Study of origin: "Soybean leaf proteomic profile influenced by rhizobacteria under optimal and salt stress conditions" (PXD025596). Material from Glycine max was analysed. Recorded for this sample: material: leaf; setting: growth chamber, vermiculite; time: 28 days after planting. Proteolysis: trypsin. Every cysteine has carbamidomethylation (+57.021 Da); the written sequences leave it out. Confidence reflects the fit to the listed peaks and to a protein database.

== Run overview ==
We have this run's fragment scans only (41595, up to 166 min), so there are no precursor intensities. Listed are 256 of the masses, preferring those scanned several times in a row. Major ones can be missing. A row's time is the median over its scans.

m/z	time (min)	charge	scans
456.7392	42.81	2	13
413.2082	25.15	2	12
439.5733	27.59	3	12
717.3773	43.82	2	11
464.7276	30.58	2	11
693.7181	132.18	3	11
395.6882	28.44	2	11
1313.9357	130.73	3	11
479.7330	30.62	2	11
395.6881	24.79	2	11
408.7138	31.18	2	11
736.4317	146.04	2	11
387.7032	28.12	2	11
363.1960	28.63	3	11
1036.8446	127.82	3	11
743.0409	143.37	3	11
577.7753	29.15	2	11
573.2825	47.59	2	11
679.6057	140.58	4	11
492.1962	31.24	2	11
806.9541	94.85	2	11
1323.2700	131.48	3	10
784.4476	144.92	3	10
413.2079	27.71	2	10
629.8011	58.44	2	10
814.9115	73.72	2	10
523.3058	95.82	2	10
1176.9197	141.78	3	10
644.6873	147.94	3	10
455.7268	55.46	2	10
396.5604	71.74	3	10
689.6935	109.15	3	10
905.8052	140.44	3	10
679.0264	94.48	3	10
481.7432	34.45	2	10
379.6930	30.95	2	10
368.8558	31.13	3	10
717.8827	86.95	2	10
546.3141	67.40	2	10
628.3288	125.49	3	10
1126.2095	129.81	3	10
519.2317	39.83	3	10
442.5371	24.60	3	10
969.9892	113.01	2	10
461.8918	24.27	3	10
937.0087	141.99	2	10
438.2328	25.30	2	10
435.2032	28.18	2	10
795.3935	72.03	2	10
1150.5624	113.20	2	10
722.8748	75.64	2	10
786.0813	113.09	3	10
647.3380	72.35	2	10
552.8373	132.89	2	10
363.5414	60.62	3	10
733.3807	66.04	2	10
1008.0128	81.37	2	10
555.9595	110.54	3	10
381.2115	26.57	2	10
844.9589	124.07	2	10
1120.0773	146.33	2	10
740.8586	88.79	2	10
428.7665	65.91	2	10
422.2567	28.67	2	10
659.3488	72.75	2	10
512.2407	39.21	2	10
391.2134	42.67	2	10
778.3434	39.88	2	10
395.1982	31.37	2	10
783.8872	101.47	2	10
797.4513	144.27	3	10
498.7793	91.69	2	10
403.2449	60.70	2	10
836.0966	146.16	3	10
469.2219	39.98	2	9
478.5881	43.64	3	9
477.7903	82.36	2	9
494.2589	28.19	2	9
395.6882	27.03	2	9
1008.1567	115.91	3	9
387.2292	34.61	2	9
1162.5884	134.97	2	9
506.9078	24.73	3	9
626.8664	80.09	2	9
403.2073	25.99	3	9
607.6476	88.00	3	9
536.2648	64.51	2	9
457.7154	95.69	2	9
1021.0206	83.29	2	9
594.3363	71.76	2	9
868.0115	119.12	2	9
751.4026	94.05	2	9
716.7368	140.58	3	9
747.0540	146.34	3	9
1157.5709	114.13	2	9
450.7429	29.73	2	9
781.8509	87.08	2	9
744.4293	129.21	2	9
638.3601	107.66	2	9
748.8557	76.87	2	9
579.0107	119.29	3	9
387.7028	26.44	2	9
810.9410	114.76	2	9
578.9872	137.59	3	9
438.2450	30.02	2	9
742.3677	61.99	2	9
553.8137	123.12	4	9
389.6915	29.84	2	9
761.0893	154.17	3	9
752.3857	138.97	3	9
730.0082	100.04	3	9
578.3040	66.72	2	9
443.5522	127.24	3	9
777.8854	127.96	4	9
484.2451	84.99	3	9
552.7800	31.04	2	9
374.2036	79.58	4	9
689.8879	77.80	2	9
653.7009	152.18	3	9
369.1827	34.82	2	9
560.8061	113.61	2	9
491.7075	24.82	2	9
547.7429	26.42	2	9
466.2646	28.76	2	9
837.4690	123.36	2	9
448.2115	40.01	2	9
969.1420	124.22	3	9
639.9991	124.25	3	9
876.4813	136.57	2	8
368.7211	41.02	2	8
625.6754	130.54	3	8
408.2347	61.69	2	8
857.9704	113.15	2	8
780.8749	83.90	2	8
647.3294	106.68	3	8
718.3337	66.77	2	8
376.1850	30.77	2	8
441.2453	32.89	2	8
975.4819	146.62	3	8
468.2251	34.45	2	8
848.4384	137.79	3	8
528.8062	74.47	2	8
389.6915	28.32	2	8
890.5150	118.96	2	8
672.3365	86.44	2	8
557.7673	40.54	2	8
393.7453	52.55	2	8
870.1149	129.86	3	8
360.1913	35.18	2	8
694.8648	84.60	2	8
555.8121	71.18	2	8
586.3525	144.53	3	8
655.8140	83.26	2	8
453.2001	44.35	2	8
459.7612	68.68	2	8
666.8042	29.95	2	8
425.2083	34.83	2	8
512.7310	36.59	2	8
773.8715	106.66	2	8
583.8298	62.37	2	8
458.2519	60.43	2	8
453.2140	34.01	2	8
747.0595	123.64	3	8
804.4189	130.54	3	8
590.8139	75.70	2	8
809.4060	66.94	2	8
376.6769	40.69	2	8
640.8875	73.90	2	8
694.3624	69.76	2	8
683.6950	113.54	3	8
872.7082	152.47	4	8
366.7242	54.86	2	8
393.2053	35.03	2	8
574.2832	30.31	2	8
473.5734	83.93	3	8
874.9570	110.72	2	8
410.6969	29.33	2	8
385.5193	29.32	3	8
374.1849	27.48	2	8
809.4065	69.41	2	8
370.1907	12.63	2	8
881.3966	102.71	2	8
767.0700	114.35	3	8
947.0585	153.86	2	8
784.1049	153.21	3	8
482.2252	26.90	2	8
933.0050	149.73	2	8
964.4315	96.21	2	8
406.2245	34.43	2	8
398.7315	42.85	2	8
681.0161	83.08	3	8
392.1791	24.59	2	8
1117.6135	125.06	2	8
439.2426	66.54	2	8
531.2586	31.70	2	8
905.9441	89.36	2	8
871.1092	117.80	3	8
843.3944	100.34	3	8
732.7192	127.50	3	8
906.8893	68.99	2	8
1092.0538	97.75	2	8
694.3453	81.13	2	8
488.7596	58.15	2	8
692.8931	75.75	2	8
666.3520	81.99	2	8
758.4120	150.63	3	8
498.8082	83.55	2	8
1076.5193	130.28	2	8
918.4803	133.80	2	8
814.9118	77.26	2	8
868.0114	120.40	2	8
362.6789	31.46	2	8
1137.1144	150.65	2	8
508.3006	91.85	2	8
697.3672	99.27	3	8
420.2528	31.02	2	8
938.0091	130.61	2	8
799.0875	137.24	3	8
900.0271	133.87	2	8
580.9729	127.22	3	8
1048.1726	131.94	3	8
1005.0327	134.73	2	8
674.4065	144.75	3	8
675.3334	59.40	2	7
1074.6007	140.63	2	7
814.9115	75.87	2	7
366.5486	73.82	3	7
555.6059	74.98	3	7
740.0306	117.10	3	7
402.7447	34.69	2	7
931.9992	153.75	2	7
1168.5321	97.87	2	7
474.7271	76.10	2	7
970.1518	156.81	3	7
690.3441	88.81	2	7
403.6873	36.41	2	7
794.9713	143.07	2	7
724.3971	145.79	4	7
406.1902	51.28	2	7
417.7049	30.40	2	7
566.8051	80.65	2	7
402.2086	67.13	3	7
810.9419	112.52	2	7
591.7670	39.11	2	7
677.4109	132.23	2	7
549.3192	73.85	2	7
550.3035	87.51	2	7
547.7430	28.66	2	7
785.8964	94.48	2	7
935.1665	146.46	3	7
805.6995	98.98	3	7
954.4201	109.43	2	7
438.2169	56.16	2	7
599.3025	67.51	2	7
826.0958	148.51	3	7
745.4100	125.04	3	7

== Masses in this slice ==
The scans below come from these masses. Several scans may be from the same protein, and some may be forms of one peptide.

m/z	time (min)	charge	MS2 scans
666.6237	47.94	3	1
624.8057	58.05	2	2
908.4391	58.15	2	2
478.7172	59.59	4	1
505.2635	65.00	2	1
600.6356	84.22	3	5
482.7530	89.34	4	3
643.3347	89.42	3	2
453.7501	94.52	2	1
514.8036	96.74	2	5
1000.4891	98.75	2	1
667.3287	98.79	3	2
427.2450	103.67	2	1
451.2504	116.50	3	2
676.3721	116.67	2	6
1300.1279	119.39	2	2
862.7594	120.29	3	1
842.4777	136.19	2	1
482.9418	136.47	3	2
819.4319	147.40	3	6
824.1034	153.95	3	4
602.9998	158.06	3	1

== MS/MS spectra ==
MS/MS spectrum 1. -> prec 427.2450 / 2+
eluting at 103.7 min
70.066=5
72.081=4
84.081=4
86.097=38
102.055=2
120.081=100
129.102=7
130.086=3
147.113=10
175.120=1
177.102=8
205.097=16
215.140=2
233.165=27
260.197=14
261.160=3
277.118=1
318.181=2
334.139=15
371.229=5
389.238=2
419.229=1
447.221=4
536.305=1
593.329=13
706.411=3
Fragment matches: Imm-F (120.08), Imm-L/I (86.10), a2 (233.17), GF internal (205.10), GFE internal (334.14), y2 (260.20), y5 (593.33), y1 (147.11), GF-CO internal (177.10), y1-H2O (129.10), y3-H2O (371.23), LGFE internal (447.22), Imm-K-NH3 (84.08), y1-NH3 (130.09), y6 (706.41), b2 (261.16), b3 (318.18), Imm-E (102.06), y3 (389.24), FE internal (277.12), y4 (536.31)
Ranking:
  FLGFEIK (confidence 0.99)
Source protein: Imidazole glycerol phosphate synthase hisHF (LOC100500353, K7MQT5)

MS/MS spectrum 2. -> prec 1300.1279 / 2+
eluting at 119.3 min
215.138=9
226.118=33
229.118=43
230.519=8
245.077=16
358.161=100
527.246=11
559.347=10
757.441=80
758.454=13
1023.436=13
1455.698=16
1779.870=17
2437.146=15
Fragment matches: b3 (358.16), y7 (757.44), b2 (229.12), PQ internal (226.12), y16 (1779.87), DE internal (245.08), y13 (1455.70), PQVSD internal (527.25), y5 (559.35), TL internal (215.14)
Ranking:
  IDEIFSDPQVSDYFADPTLAVEK (confidence 0.90)
Source protein: a variant or close relative of ATP synthase delta chain, chloroplastic (LOC100815063, I1K0B2)

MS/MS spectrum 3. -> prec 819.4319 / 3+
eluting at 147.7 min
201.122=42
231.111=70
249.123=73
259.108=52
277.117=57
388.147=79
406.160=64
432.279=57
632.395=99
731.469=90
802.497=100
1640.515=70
Fragment matches: y8 (802.50), y6 (632.40), y7 (731.47), b3-H2O (388.15), a2 (249.12), b3 (406.16), b2 (277.12), y4 (432.28), b2-H2O (259.11), SL internal (201.12)
Ranking:
  EFELVYNSLTDTELAVVTSVVK (confidence 0.90)
Source protein: ATP synthase delta chain, chloroplastic (LOC100815063, I1K0B2)

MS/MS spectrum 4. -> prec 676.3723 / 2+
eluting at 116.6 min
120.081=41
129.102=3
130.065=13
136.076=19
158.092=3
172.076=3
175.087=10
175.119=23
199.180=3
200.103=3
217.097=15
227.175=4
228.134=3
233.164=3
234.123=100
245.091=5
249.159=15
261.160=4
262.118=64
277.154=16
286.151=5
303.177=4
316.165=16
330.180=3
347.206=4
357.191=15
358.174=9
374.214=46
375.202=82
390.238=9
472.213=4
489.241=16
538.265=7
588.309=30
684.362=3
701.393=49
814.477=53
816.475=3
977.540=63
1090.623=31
Fragment matches: a2 (234.12), b3 (375.20), b2 (262.12), y8 (977.54), y7 (814.48), y6 (701.39), y3 (374.21), Imm-F (120.08), y9 (1090.62), y5 (588.31), y1 (175.12), Imm-Y (136.08), LY internal (277.15), y4 (489.24), b3-H2O (357.19), LY-CO internal (249.16), b3-NH3 (358.17), LYI internal (390.24), b4 (538.27), b2-NH3 (245.09), y2-NH3 (286.15), y2 (303.18), a3 (347.21), y4-NH3 (472.21), FL internal (261.16), IL internal (227.18), FL-CO internal (233.16), y1-NH3 (158.09), AQ internal (200.10), IL-CO internal (199.18), y6-NH3 (684.36)
Ranking:
  NFLYILVDAQR (confidence 0.99)
Source protein: ATP synthase delta chain, chloroplastic (LOC100815063, I1K0B2)

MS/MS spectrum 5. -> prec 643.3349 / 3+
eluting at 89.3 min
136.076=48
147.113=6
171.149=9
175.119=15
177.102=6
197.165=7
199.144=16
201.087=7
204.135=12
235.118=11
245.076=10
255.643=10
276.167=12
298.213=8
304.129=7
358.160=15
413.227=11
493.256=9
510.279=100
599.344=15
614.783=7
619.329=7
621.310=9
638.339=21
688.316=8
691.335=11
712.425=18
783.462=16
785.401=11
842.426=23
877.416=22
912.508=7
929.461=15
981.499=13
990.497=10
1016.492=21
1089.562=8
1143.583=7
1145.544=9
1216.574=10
Fragment matches: y4 (510.28), y7 (842.43), y9 (1016.49), y5 (638.34), b6 (712.43), b7 (783.46), y8 (929.46), y1 (175.12), b5 (599.34), IDE internal (358.16), y2 (276.17), y6 (785.40), PH internal (235.12), y3 (413.23), y11 (1216.57), DE internal (245.08), y4^2+ (255.64), y5-NH3 (621.31), y4-NH3 (493.26), y10 (1145.54), b8 (912.51), AE internal (201.09), b11 (1143.58)
Ranking:
  KLIDEIAESSGFQPHTR (confidence 0.99)
Source protein: ATP synthase delta chain, chloroplastic (LOC100815063, I1K0B2)

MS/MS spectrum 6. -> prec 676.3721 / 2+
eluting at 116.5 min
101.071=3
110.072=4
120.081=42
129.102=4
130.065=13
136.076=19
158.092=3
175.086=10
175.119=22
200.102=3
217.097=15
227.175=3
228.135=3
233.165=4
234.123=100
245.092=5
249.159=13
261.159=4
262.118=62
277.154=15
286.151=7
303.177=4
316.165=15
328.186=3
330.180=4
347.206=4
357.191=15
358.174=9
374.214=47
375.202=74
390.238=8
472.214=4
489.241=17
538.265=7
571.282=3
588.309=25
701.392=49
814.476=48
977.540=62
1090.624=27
The same precursor as scan 4 and at about the same time. Recurring here: that scan's y2, y3, y4, y5, y6, y7, y8 and y9.
Fragment matches: a2 (234.12), b3 (375.20), b2 (262.12), y8 (977.54), y6 (701.39), y7 (814.48), y3 (374.21), Imm-F (120.08), y9 (1090.62), y5 (588.31), y1 (175.12), Imm-Y (136.08), y4 (489.24), LY internal (277.15), b3-H2O (357.19), LY-CO internal (249.16), b3-NH3 (358.17), LYI internal (390.24), b4 (538.27), y2-NH3 (286.15), b2-NH3 (245.09), a3 (347.21), y4-NH3 (472.21), FL internal (261.16), y2 (303.18), FL-CO internal (233.17), y1-NH3 (158.09), IL internal (227.18), LVD internal (328.19), AQ internal (200.10), y5-NH3 (571.28), Imm-Q (101.07)
Ranking:
  NFLYILVDAQR (confidence 0.99)
Source protein: ATP synthase delta chain, chloroplastic (LOC100815063, I1K0B2)

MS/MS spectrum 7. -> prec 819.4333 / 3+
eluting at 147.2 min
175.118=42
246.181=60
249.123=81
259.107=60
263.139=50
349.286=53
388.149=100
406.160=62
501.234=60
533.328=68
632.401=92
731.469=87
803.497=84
Same precursor as scan 3. The peaks in common include scan 3's b3, y6 and y7.
Fragment matches: b3-H2O (388.15), y6 (632.40), y7 (731.47), a2 (249.12), y5 (533.33), b3 (406.16), y2 (246.18), b2-H2O (259.11), b4-H2O (501.23), VY internal (263.14)
Ranking:
  EFELVYNSLTDTELAVVTSVVK (confidence 0.60)
Source protein: ATP synthase delta chain, chloroplastic (LOC100815063, I1K0B2), if the peptide is right

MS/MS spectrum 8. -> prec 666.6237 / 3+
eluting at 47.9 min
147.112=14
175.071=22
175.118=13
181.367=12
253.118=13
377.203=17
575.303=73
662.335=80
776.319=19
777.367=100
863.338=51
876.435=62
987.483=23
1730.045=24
Fragment matches: y7 (777.37), y6 (662.34), y5 (575.30), y8 (876.44), b9 (863.34), b2 (175.07), y3 (377.20), y1 (147.11)
Ranking:
  SSGEKDGDSMQVDSPTTEK (confidence 0.99)
Source protein: 26S proteasome non-ATPase regulatory subunit 1 homolog (LOC100817941, I1KQE8)

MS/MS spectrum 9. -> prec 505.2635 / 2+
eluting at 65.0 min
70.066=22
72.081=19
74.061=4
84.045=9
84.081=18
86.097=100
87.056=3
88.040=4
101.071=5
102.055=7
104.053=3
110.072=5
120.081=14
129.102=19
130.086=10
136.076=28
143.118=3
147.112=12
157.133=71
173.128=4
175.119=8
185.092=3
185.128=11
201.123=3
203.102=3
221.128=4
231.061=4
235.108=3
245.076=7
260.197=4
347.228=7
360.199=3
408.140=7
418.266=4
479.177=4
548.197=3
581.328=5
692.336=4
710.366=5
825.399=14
Fragment matches: Imm-L/I (86.10), a2 (157.13), Imm-Y (136.08), y1-H2O (129.10), Imm-K-NH3 (84.08), y7 (825.40), y1 (147.11), b2 (185.13), y1-NH3 (130.09), Imm-E-H2O (84.05), y3 (347.23), DE internal (245.08), Imm-E (102.06), DEY internal (408.14), y5 (581.33), y6 (710.37), y4 (418.27), y2 (260.20), Imm-D (88.04), DEYA internal (479.18), y4-NH3^2+ (201.12), YA internal (235.11)
Ranking:
  AIDEYASLK (confidence 0.99)
Source protein: 26S proteasome non-ATPase regulatory subunit 1 homolog (LOC100817941, I1KQE8)

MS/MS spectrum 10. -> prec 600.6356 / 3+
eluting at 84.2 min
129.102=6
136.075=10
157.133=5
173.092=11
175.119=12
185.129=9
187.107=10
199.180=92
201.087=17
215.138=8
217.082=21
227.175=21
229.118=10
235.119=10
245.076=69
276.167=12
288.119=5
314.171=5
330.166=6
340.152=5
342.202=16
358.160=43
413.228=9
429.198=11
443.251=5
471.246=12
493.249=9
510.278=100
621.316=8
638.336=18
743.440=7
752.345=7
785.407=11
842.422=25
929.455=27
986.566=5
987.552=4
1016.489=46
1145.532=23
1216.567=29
Against scan 5, the neutral mass is about 128.10 Da lighter. The peaks in common include scan 5's y4, y5, y6, y7, y8, y9, y10 and y11. Moved by the same mass: that scan's b5 to 471.25 (b4 here).
Fragment matches: y4 (510.28), a2 (199.18), DE internal (245.08), y9 (1016.49), IDE internal (358.16), y11 (1216.57), y8 (929.46), y7 (842.42), y10 (1145.53), b2 (227.18), ES internal (217.08), y5 (638.34), AE internal (201.09), b3 (342.20), y2 (276.17), y1 (175.12), b4 (471.25), DEIA internal (429.20), y6 (785.41), AE-CO internal (173.09), ID internal (229.12), PH internal (235.12), y4-NH3 (493.25), IA internal (185.13), y3 (413.23), EIA internal (314.17), AES internal (288.12), IA-CO internal (157.13), IDE-H2O internal (340.15), a4 (443.25)
Ranking:
  LIDEIAESSGFQPHTR (confidence 0.99)
Source protein: ATP synthase delta chain, chloroplastic (LOC100815063, I1K0B2)

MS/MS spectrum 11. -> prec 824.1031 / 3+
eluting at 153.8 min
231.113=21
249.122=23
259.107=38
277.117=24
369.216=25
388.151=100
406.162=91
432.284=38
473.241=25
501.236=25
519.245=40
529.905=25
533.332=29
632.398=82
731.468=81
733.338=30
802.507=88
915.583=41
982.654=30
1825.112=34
Fragment matches: b3-H2O (388.15), b3 (406.16), y8 (802.51), y6 (632.40), y7 (731.47), y9 (915.58), b4 (519.25), b2-H2O (259.11), y4 (432.28), y5 (533.33), b4-H2O (501.24), b2 (277.12), a2 (249.12)
Ranking:
  EFELVYNSLTETELAVVTSVVK (confidence 0.90)
Source protein: a variant or close relative of ATP synthase delta chain, chloroplastic (LOC100815063, I1K0B2)

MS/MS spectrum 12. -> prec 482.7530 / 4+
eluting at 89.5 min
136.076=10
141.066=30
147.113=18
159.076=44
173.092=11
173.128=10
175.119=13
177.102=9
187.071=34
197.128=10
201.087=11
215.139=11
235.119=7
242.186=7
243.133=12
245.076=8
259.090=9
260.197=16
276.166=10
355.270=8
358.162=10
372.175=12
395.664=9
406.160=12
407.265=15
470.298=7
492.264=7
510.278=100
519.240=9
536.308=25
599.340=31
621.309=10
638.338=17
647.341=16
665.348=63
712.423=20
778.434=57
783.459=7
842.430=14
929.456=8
The same neutral mass as scan 5, in a different charge state and at about the same time. The peaks in common include that scan's b6, b7, y1, y2, y4, y5, y7 and y8.
Fragment matches: y4 (510.28), b5 (599.34), b6 (712.42), y5 (638.34), y7 (842.43), y1 (175.12), y2 (276.17), IDE internal (358.16), y5-NH3 (621.31), y8 (929.46), b3 (355.27), b7 (783.46), y4-H2O (492.26), b4 (470.30), b2 (242.19)
Ranking:
  KLIDEIAESSGFQPHTR (confidence 0.99)
Source protein: ATP synthase delta chain, chloroplastic (LOC100815063, I1K0B2)
Likely co-fragmented peptide: GEIEEFLK (2+), giving y1 (147.11), b2 (187.07), y2 (260.20), y3 (407.27), y4 (536.31), y5 (665.35), y6 (778.43)

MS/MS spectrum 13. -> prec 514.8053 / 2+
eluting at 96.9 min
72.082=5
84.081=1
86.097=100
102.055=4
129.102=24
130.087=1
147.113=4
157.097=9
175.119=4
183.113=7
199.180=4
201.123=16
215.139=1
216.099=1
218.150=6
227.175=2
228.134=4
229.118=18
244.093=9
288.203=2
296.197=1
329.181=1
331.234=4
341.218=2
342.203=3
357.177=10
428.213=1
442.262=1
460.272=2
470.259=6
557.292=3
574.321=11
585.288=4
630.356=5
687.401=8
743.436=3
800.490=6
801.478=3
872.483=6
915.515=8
Fragment matches: Imm-L/I (86.10), y1-H2O (129.10), b2 (229.12), a2 (201.12), y5 (574.32), INE internal (357.18), NE internal (244.09), y6 (687.40), y8 (915.52), y7 (800.49), y2 (218.15), LINE internal (470.26), y1 (147.11), LI-CO internal (199.18), Imm-E (102.06), y3 (331.23), IN internal (228.13), b3 (342.20), y5-NH3 (557.29), LIN internal (341.22), y4 (460.27), LI internal (227.18), Imm-K-NH3 (84.08), y4-H2O (442.26), y1-NH3 (130.09), NEIA internal (428.21), NE-CO internal (216.10)
Ranking:
  IDLINEIAK (confidence 0.99)
Source protein: ATP synthase delta chain, chloroplastic (LOC100815063, I1K0B2)

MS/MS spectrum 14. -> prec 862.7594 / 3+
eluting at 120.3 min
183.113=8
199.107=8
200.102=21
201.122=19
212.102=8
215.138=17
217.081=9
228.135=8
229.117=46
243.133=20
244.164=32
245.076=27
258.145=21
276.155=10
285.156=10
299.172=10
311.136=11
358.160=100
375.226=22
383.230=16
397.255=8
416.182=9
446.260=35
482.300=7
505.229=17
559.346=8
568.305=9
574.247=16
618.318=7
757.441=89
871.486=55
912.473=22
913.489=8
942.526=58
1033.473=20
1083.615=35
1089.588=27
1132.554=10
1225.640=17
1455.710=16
Fragment matches: b3 (358.16), y7 (757.44), y9 (942.53), y8 (871.49), b2 (229.12), y4 (446.26), y10 (1089.59), DE internal (245.08), y3 (375.23), y2-H2O (258.15), AQ internal (200.10), b9 (1033.47), EI internal (243.13), a2 (201.12), TL internal (215.14), DEIF internal (505.23), PTLA internal (383.23), YF internal (311.14), b10 (1132.55), AQV internal (299.17), y2 (276.16), SE internal (217.08), y5 (559.35), PT internal (199.11), NP internal (212.10), QV internal (228.14), b5 (618.32)
Ranking:
  IDEIFSEAQVSDYFANPTLAVEK (confidence 0.98)
Source protein: ATP synthase delta chain, chloroplastic (LOC100815063, I1K0B2)

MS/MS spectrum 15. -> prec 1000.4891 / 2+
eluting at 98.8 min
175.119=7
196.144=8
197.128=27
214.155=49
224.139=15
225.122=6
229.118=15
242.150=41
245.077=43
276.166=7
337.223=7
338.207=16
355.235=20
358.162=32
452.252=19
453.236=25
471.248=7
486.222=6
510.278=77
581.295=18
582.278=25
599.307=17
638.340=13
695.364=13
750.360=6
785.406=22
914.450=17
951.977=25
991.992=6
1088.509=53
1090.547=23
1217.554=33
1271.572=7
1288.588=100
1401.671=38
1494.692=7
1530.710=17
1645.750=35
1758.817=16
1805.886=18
Fragment matches: y11 (1288.59), y4 (510.28), y9 (1088.51), a2 (214.16), DE internal (245.08), b2 (242.15), y12 (1401.67), y14 (1645.75), y10 (1217.55), IDE internal (358.16), b5-NH3 (582.28), b4-NH3 (453.24), y6 (785.41), b3 (355.24), b4-H2O (452.25), b5-H2O (581.30), b5 (599.31), y7 (914.45), y13 (1530.71), y15 (1758.82), b3-NH3 (338.21), ID internal (229.12), b2-H2O (224.14), y5 (638.34), b6-NH3 (695.36), y11-NH3 (1271.57), y2 (276.17), LIDE internal (471.25), y1 (175.12), b3-H2O (337.22), parent-NH3^2+ (991.99), b2-NH3 (225.12)
Ranking:
  QLIDEIAESSEFQPHTR (confidence 0.99)
Source protein: a variant or close relative of ATP synthase delta chain, chloroplastic (LOC100815063, I1K0B2)

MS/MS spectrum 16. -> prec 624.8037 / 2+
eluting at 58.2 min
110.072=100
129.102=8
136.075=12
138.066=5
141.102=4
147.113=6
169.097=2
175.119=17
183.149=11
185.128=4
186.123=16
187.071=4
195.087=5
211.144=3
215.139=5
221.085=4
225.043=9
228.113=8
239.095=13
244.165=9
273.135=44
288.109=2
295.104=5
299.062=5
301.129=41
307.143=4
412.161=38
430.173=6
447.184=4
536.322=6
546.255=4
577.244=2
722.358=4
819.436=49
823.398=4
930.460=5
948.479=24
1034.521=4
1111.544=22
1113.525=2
Fragment matches: Imm-H (110.07), y7 (819.44), a2 (273.14), b2 (301.13), b3-H2O (412.16), y8 (948.48), y9 (1111.54), y1 (175.12), Imm-Y (136.08), y4 (536.32), b3 (430.17), y8-H2O (930.46), GE internal (187.07), PGEYV internal (546.26)
Ranking:
  HYEPGEYVVR (confidence 0.99)
Source protein: acyl-CoA hydrolase (LOC100805018, I1N3P6)

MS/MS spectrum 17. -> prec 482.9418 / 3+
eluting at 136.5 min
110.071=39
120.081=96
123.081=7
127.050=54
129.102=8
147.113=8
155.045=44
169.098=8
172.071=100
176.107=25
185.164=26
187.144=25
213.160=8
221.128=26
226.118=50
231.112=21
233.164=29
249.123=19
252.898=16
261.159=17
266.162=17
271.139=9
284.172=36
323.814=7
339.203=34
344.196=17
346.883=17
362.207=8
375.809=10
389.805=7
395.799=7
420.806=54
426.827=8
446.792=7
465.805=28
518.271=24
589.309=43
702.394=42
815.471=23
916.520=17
Fragment matches: b2 (172.07), Imm-F (120.08), b2-NH3 (155.05), y5 (589.31), y6 (702.39), Imm-H (110.07), y2 (284.17), IF-CO internal (233.16), VI-CO internal (185.16), FT-CO internal (221.13), y4 (518.27), y7 (815.47), FT-H2O internal (231.11), FT internal (249.12), y2-H2O (266.16), IFT-H2O internal (344.20), IF internal (261.16), y8 (916.52), b3 (271.14), y1-H2O (129.10), y1 (147.11), IFT internal (362.21), VI internal (213.16)
Ranking:
  GNVIFTLLASFHK (confidence 0.99)
Source protein: acyl-CoA hydrolase (LOC100805018, I1N3P6)

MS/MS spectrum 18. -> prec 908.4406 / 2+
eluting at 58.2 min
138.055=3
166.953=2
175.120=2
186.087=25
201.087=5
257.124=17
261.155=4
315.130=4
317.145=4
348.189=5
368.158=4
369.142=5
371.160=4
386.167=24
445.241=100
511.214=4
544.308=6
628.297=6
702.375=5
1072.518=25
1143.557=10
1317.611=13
Fragment matches: y5 (445.24), y12 (1072.52), b2 (186.09), b4 (386.17), b3 (257.12), y13 (1143.56), y6 (544.31), b4-NH3 (369.14), y4 (348.19), y8 (702.38), AE internal (201.09), SASA internal (317.15), y3 (261.16), NAE internal (315.13), b4-H2O (368.16)
Ranking:
  ANAEISSAPDSASAVPSGGK (confidence 0.98)
Source protein: 26S proteasome non-ATPase regulatory subunit 1 homolog (LOC100817941, I1KQE8)

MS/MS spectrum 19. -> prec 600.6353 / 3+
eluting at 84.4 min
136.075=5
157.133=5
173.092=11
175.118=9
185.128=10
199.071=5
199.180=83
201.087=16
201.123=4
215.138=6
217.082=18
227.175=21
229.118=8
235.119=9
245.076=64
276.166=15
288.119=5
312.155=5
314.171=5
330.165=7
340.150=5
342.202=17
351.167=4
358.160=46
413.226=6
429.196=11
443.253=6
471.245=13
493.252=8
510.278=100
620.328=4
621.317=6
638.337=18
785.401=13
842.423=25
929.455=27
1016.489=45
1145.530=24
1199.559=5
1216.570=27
Same precursor as scan 10 and at about the same time. The peaks in common include that scan's y4, y5, y6, y7, y8, y9, y10 and y11.
Fragment matches: y4 (510.28), a2 (199.18), DE internal (245.08), IDE internal (358.16), y9 (1016.49), y8 (929.46), y11 (1216.57), y7 (842.42), y10 (1145.53), b2 (227.18), y5 (638.34), ES internal (217.08), b3 (342.20), AE internal (201.09), y2 (276.17), b4 (471.25), y6 (785.40), DEIA internal (429.20), AE-CO internal (173.09), IA internal (185.13), PH internal (235.12), y1 (175.12), y4-NH3 (493.25), ID internal (229.12), y3 (413.23), a4 (443.25), ES-H2O internal (199.07), IDE-H2O internal (340.15), EIA internal (314.17), AES internal (288.12), IA-CO internal (157.13), y5-H2O (620.33), ID-CO internal (201.12)
Ranking:
  LIDEIAESSGFQPHTR (confidence 0.99)
Source protein: ATP synthase delta chain, chloroplastic (LOC100815063, I1K0B2)

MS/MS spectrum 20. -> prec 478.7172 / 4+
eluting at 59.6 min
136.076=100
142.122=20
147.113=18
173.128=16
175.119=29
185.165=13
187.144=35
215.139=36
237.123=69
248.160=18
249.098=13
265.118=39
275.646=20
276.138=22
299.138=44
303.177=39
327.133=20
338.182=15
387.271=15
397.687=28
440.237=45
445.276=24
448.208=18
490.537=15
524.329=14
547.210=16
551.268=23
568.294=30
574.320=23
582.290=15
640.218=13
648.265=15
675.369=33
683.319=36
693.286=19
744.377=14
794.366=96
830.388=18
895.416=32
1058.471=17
Fragment matches: y3 (440.24), y2 (303.18), y5 (683.32), a2 (215.14), y4 (568.29), y1 (175.12), y4-NH3 (551.27), y4-NH3^2+ (276.14), y6 (830.39), SLH internal (338.18), y11^3+ (490.54)
Ranking:
  IESLHEDEEFDQHQR (confidence 0.99)
Source protein: 26S proteasome non-ATPase regulatory subunit 1 homolog (LOC100817941, I1KQE8)

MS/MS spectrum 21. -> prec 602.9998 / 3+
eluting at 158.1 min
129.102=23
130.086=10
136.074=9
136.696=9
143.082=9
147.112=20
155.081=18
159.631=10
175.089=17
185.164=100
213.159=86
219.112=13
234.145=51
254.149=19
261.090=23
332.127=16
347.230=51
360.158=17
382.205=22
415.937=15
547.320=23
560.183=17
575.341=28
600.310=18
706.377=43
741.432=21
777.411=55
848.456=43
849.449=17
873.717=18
Fragment matches: a2 (185.16), b2 (213.16), y7 (777.41), y2 (234.15), y3 (347.23), y8 (848.46), y6 (706.38), y5 (575.34), y1-H2O (129.10), ME internal (261.09), b8 (741.43), y1 (147.11), PGV internal (254.15), PG internal (155.08), MEV internal (360.16), AME internal (332.13), AF internal (219.11), y1-NH3 (130.09), AA internal (143.08)
Ranking:
  LVFPGVGAFAAAMEVLSK (confidence 0.99)
Source protein: Imidazole glycerol phosphate synthase hisHF (LOC100500353, K7MQT5)

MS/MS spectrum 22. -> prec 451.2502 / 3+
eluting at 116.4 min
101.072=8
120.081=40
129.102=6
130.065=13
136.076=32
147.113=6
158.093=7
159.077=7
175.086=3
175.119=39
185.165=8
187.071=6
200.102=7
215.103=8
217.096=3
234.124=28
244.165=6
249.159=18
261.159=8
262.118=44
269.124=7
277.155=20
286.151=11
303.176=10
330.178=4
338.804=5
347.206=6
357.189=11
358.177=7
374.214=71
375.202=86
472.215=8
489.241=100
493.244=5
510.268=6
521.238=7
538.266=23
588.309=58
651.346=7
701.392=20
Same neutral mass as scan 6, at another charge and at about the same time. Recurring here: scan 6's b3, b4, y1, y2, y3, y4, y5 and y6.
Fragment matches: y4 (489.24), b3 (375.20), y3 (374.21), y5 (588.31), b2 (262.12), Imm-F (120.08), y1 (175.12), Imm-Y (136.08), a2 (234.12), b4 (538.27), y6 (701.39), LY internal (277.16), LY-CO internal (249.16), y2-NH3 (286.15), b3-H2O (357.19), y2 (303.18), FL internal (261.16), VD internal (215.10), Imm-Q (101.07), y4-NH3 (472.22), y1-NH3 (158.09), b5 (651.35), b4-NH3 (521.24), AQ internal (200.10), b3-NH3 (358.18), DA-CO internal (159.08), a3 (347.21), a4 (510.27), DA internal (187.07)
Ranking:
  NFLYILVDAQR (confidence 0.99)
Source protein: ATP synthase delta chain, chloroplastic (LOC100815063, I1K0B2)

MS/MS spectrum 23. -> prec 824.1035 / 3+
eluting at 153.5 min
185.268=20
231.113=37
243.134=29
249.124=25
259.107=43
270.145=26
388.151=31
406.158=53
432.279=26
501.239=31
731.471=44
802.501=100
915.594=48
Same precursor as scan 11 and at about the same time. Recurring here: scan 11's b3, y4, y7, y8 and y9.
Fragment matches: y8 (802.50), b3 (406.16), y9 (915.59), y7 (731.47), b2-H2O (259.11), b3-H2O (388.15), b4-H2O (501.24), EL internal (243.13), y4 (432.28), a2 (249.12)
Ranking:
  EFELVYNSLTETELAVVTSVVK (confidence 0.60)
Source protein: a variant or close relative of ATP synthase delta chain, chloroplastic (LOC100815063, I1K0B2), if the peptide is right

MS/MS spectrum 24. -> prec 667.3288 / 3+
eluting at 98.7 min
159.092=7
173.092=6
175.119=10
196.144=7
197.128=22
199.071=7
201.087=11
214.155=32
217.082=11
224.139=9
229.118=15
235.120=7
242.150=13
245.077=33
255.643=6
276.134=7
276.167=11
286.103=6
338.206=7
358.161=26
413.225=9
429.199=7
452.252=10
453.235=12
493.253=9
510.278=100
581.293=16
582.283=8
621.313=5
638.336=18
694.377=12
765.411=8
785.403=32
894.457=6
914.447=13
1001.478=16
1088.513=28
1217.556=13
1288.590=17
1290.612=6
Same neutral mass as scan 15, in a different charge state and at about the same time. Recurring here: that scan's y2, y4, y5, y6, y7, y9, y10 and y11.
Fragment matches: y4 (510.28), DE internal (245.08), a2 (214.16), y6 (785.40), y9 (1088.51), IDE internal (358.16), y5 (638.34), y11 (1288.59), b5-H2O (581.29), y8 (1001.48), ID internal (229.12), y10 (1217.56), y7 (914.45), b2 (242.15), b6-H2O (694.38), b4-NH3 (453.24), AE internal (201.09), ES internal (217.08), y2 (276.17), y1 (175.12), b4-H2O (452.25), b2-H2O (224.14), y3 (413.23), y4-NH3 (493.25), b7-H2O (765.41), PH internal (235.12), DEIA internal (429.20), ES-H2O internal (199.07), b3-NH3 (338.21), FQ internal (276.13), b8-H2O (894.46), y4^2+ (255.64), AE-CO internal (173.09), y5-NH3 (621.31)
Ranking:
  QLIDEIAESSEFQPHTR (confidence 0.99)
Source protein: a variant or close relative of ATP synthase delta chain, chloroplastic (LOC100815063, I1K0B2)

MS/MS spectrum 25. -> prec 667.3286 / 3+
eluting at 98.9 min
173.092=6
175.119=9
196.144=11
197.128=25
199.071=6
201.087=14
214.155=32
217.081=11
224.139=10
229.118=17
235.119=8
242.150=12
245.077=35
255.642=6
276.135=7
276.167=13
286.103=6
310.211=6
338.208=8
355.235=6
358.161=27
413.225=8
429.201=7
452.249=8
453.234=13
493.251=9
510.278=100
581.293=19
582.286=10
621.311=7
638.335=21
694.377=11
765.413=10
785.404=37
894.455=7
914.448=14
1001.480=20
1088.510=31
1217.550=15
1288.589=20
Same neutral mass as scan 15, at another charge and at about the same time. The peaks in common include that scan's y2, y4, y5, y6, y7, y9, y10 and y11.
Fragment matches: y4 (510.28), y6 (785.40), DE internal (245.08), a2 (214.16), y9 (1088.51), IDE internal (358.16), y5 (638.34), y11 (1288.59), y8 (1001.48), b5-H2O (581.29), ID internal (229.12), y10 (1217.55), y7 (914.45), AE internal (201.09), y2 (276.17), b4-NH3 (453.23), b2 (242.15), ES internal (217.08), b6-H2O (694.38), b2-H2O (224.14), b7-H2O (765.41), y1 (175.12), y4-NH3 (493.25), PH internal (235.12), y3 (413.23), b4-H2O (452.25), b3-NH3 (338.21), y5-NH3 (621.31), FQ internal (276.14), b8-H2O (894.46), AE-CO internal (173.09), y4^2+ (255.64), ES-H2O internal (199.07), b3 (355.24)
Ranking:
  QLIDEIAESSEFQPHTR (confidence 0.99)
Source protein: a variant or close relative of ATP synthase delta chain, chloroplastic (LOC100815063, I1K0B2)

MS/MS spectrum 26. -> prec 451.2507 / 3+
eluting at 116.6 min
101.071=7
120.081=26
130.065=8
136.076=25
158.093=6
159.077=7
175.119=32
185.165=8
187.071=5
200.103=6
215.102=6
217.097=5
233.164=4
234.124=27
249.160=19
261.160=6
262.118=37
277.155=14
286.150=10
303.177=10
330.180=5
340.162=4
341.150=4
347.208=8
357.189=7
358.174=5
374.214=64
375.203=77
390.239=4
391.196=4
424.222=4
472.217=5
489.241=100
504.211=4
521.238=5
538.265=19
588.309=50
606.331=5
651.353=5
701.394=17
Same neutral mass as scan 4, in a different charge state and at about the same time. Shared peaks include that scan's b3, b4, y1, y2, y3, y4, y5 and y6.
Fragment matches: y4 (489.24), b3 (375.20), y3 (374.21), y5 (588.31), b2 (262.12), y1 (175.12), a2 (234.12), Imm-F (120.08), Imm-Y (136.08), LY-CO internal (249.16), b4 (538.27), y6 (701.39), LY internal (277.16), y2 (303.18), y2-NH3 (286.15), a3 (347.21), DA-CO internal (159.08), b3-H2O (357.19), Imm-Q (101.07), FL internal (261.16), y1-NH3 (158.09), VD internal (215.10), AQ internal (200.10), b4-NH3 (521.24), b3-NH3 (358.17), y4-NH3 (472.22), DA internal (187.07), b5 (651.35), LYI internal (390.24), FLY internal (424.22), FL-CO internal (233.16)
Ranking:
  NFLYILVDAQR (confidence 0.99)
Source protein: ATP synthase delta chain, chloroplastic (LOC100815063, I1K0B2)

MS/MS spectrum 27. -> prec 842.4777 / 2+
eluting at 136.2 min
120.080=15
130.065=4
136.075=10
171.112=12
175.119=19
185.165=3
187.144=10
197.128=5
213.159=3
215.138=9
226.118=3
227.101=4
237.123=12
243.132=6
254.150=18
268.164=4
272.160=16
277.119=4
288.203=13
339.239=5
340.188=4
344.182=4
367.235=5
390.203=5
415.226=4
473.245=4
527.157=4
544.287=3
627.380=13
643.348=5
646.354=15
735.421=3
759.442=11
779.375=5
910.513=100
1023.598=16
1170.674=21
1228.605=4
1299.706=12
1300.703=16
Fragment matches: y7 (910.51), y9 (1170.67), y1 (175.12), b3-H2O (254.15), y10 iso1 (1300.70), y8 (1023.60), b3 (272.16), Imm-F (120.08), y5 (627.38), y2 (288.20), b2 (171.11), y10 (1299.71), TI-CO internal (187.14), TI internal (215.14), IE internal (243.13), IEF internal (390.20), b6-H2O (643.35), b4-H2O (367.24), TI-H2O internal (197.13), TIE internal (344.18), PIE internal (340.19), EF internal (277.12)
Ranking:
  VATIEFIPWPIEIR (confidence 0.99)
Source protein: acyl-CoA hydrolase (LOC100805018, I1N3P6)

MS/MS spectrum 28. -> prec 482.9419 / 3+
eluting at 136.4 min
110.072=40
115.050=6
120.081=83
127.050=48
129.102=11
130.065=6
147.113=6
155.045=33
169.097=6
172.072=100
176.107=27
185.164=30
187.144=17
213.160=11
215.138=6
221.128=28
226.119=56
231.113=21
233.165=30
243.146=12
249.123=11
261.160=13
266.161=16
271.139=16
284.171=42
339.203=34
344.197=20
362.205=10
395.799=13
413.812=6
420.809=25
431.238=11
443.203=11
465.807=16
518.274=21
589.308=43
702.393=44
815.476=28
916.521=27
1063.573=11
The same precursor as scan 17 and at about the same time. Recurring here: scan 17's b3, y1, y2, y4, y5, y6, y7 and y8.
Fragment matches: b2 (172.07), Imm-F (120.08), y6 (702.39), y5 (589.31), y2 (284.17), Imm-H (110.07), b2-NH3 (155.05), IF-CO internal (233.17), VI-CO internal (185.16), FT-CO internal (221.13), y7 (815.48), y8 (916.52), y4 (518.27), FT-H2O internal (231.11), IFT-H2O internal (344.20), TL-CO internal (187.14), b3 (271.14), y2-H2O (266.16), IF internal (261.16), a3 (243.15), y3 (431.24), FT internal (249.12), ASFH internal (443.20), VI internal (213.16), y1-H2O (129.10), IFT internal (362.21), TL internal (215.14), y1 (147.11)
Ranking:
  GNVIFTLLASFHK (confidence 0.99)
Source protein: acyl-CoA hydrolase (LOC100805018, I1N3P6)

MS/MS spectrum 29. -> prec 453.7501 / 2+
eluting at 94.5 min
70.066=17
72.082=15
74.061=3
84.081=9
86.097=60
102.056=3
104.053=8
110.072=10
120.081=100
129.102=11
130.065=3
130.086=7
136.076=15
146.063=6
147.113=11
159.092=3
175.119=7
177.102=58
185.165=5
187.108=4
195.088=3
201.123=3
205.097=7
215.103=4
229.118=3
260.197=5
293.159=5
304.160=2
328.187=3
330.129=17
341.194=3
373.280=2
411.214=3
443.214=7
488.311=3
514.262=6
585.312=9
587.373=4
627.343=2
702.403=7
Fragment matches: Imm-F (120.08), Imm-L/I (86.10), a2 (177.10), DVD internal (330.13), Imm-V (72.08), y1 (147.11), y1-H2O (129.10), Imm-K-NH3 (84.08), b2 (205.10), DVDL internal (443.21), y6 (702.40), y1-NH3 (130.09), y2 (260.20), y5 (587.37), DV-CO internal (187.11), DV internal (215.10), VDL internal (328.19), DL-CO internal (201.12), DL internal (229.12), y4 (488.31), y3 (373.28)
Ranking:
  GFDVDLIK (confidence 0.99)
Source protein: Imidazole glycerol phosphate synthase hisHF (LOC100500353, K7MQT5)

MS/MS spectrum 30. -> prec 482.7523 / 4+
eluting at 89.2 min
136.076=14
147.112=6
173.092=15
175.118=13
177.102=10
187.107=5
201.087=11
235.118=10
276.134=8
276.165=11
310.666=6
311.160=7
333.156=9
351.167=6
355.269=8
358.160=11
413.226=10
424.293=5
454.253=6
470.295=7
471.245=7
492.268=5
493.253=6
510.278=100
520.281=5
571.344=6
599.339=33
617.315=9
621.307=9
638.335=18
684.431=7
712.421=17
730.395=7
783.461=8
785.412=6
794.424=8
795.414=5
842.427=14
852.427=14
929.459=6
Same neutral mass as scan 5, in a different charge state and at about the same time. Recurring here: scan 5's y1, y2, y3, y4, y5, y6, y7 and y8.
Fragment matches: y4 (510.28), b5 (599.34), y5 (638.34), b6 (712.42), AE-CO internal (173.09), y7 (842.43), y1 (175.12), AE internal (201.09), y2 (276.17), IDE internal (358.16), y3 (413.23), PH internal (235.12), GFQ internal (333.16), y5-NH3 (621.31), b3 (355.27), b7 (783.46), FQ internal (276.13), b4 (470.30), LIDE internal (471.25), a6 (684.43), y5-NH3^2+ (311.16), y5-H2O^2+ (310.67), y6 (785.41), y8 (929.46), a5 (571.34), y4-NH3 (493.25), y4-H2O (492.27)
Ranking:
  KLIDEIAESSGFQPHTR (confidence 0.99)
Source protein: ATP synthase delta chain, chloroplastic (LOC100815063, I1K0B2)

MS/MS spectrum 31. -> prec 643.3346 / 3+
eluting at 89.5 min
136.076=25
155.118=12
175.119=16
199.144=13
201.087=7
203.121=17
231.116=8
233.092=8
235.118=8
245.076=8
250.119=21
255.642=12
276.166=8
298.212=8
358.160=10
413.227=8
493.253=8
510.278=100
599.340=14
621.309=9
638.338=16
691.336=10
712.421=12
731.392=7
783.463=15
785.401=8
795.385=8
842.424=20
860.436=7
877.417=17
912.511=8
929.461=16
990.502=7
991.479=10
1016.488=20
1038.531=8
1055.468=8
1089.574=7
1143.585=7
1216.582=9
The same precursor as scan 5 and at about the same time. Shared peaks include that scan's y4, y4^2+, y5, y6, y7, y8, y9 and y11.
Fragment matches: y4 (510.28), y9 (1016.49), y7 (842.42), y5 (638.34), y8 (929.46), y1 (175.12), b7 (783.46), b5 (599.34), y4^2+ (255.64), b6 (712.42), IDE internal (358.16), y11 (1216.58), y5-NH3 (621.31), y6 (785.40), y2 (276.17), y4-NH3 (493.25), DE internal (245.08), y3 (413.23), b8 (912.51), PH internal (235.12), b11 (1143.59), AE internal (201.09)
Ranking:
  KLIDEIAESSGFQPHTR (confidence 0.99)
Source protein: ATP synthase delta chain, chloroplastic (LOC100815063, I1K0B2)

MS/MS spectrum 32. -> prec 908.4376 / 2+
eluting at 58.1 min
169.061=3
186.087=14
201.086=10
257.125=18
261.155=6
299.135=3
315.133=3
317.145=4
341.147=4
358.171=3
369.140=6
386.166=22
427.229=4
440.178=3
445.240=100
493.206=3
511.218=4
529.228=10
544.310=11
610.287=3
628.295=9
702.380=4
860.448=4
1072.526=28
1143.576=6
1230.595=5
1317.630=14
The same precursor as scan 18 and at about the same time. The peaks in common include that scan's b3, b4, y3, y5, y6, y8, y12 and y13.
Fragment matches: y5 (445.24), y12 (1072.53), b4 (386.17), b3 (257.13), y15 (1317.63), b2 (186.09), y6 (544.31), PDSASA internal (529.23), AE internal (201.09), b4-NH3 (369.14), y3 (261.16), y13 (1143.58), y14 (1230.60), y5-H2O (427.23), SASA internal (317.15), y10 (860.45), y8 (702.38), a4 (358.17), PSGG internal (299.14), b2-NH3 (169.06)
Ranking:
  ANAEISSAPDSASAVPSGGK (confidence 0.98)
Source protein: 26S proteasome non-ATPase regulatory subunit 1 homolog (LOC100817941, I1KQE8)

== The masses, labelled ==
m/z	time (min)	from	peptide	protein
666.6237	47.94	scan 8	SSGEKDGDSMQVDSPTTEK	26S proteasome non-ATPase regulatory subunit 1 homolog (I1KQE8)
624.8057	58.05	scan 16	HYEPGEYVVR	acyl-CoA hydrolase (I1N3P6)
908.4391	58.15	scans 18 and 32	ANAEISSAPDSASAVPSGGK	26S proteasome non-ATPase regulatory subunit 1 homolog (I1KQE8)
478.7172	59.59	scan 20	IESLHEDEEFDQHQR	26S proteasome non-ATPase regulatory subunit 1 homolog (I1KQE8)
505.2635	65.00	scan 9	AIDEYASLK	26S proteasome non-ATPase regulatory subunit 1 homolog (I1KQE8)
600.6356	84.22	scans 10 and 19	LIDEIAESSGFQPHTR	ATP synthase delta chain, chloroplastic (I1K0B2)
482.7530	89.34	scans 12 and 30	KLIDEIAESSGFQPHTR	ATP synthase delta chain, chloroplastic (I1K0B2)
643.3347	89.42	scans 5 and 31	KLIDEIAESSGFQPHTR	ATP synthase delta chain, chloroplastic (I1K0B2)
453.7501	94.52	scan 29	GFDVDLIK	Imidazole glycerol phosphate synthase hisHF (K7MQT5)
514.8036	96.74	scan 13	IDLINEIAK	ATP synthase delta chain, chloroplastic (I1K0B2)
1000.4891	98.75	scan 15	QLIDEIAESSEFQPHTR	a variant or close relative of ATP synthase delta chain, chloroplastic (I1K0B2)
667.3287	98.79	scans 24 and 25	QLIDEIAESSEFQPHTR	a variant or close relative of ATP synthase delta chain, chloroplastic (I1K0B2)
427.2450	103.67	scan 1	FLGFEIK	Imidazole glycerol phosphate synthase hisHF (K7MQT5)
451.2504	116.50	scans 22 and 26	NFLYILVDAQR	ATP synthase delta chain, chloroplastic (I1K0B2)
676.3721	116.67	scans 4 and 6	NFLYILVDAQR	ATP synthase delta chain, chloroplastic (I1K0B2)
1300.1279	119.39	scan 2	IDEIFSDPQVSDYFADPTLAVEK	a variant or close relative of ATP synthase delta chain, chloroplastic (I1K0B2)
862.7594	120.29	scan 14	IDEIFSEAQVSDYFANPTLAVEK	ATP synthase delta chain, chloroplastic (I1K0B2)
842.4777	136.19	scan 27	VATIEFIPWPIEIR	acyl-CoA hydrolase (I1N3P6)
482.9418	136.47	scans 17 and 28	GNVIFTLLASFHK	acyl-CoA hydrolase (I1N3P6)
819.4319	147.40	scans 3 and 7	EFELVYNSLTDTELAVVTSVVK	ATP synthase delta chain, chloroplastic (I1K0B2)
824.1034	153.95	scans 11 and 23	EFELVYNSLTETELAVVTSVVK	a variant or close relative of ATP synthase delta chain, chloroplastic (I1K0B2)
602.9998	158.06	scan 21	LVFPGVGAFAAAMEVLSK	Imidazole glycerol phosphate synthase hisHF (K7MQT5)

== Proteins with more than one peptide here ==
- Scans 1, 21 and 29: 3 peptides of Imidazole glycerol phosphate synthase hisHF (LOC100500353, K7MQT5). These scans cover residues 71-77, 91-108 and 510-517 of its 580 residues.
- Scans 2, 3, 4, 5, 6, 10, 11, 12, 13, 14, 15, 19, 22, 24, 25, 26, 30 and 31: 9 peptides of ATP synthase delta chain, chloroplastic (LOC100815063, I1K0B2) or of its close relatives. Scans 7 and 23 may belong here too.
- Scans 8, 9, 18, 20 and 32: 4 peptides of 26S proteasome non-ATPase regulatory subunit 1 homolog (LOC100817941, I1KQE8). These scans cover residues 49-63, 110-118, 866-885 and 888-906 of its 1006 residues.
- Scans 16, 17, 27 and 28: 3 peptides of acyl-CoA hydrolase (LOC100805018, I1N3P6). These scans cover residues 35-44, 226-238 and 283-296 of its 429 residues.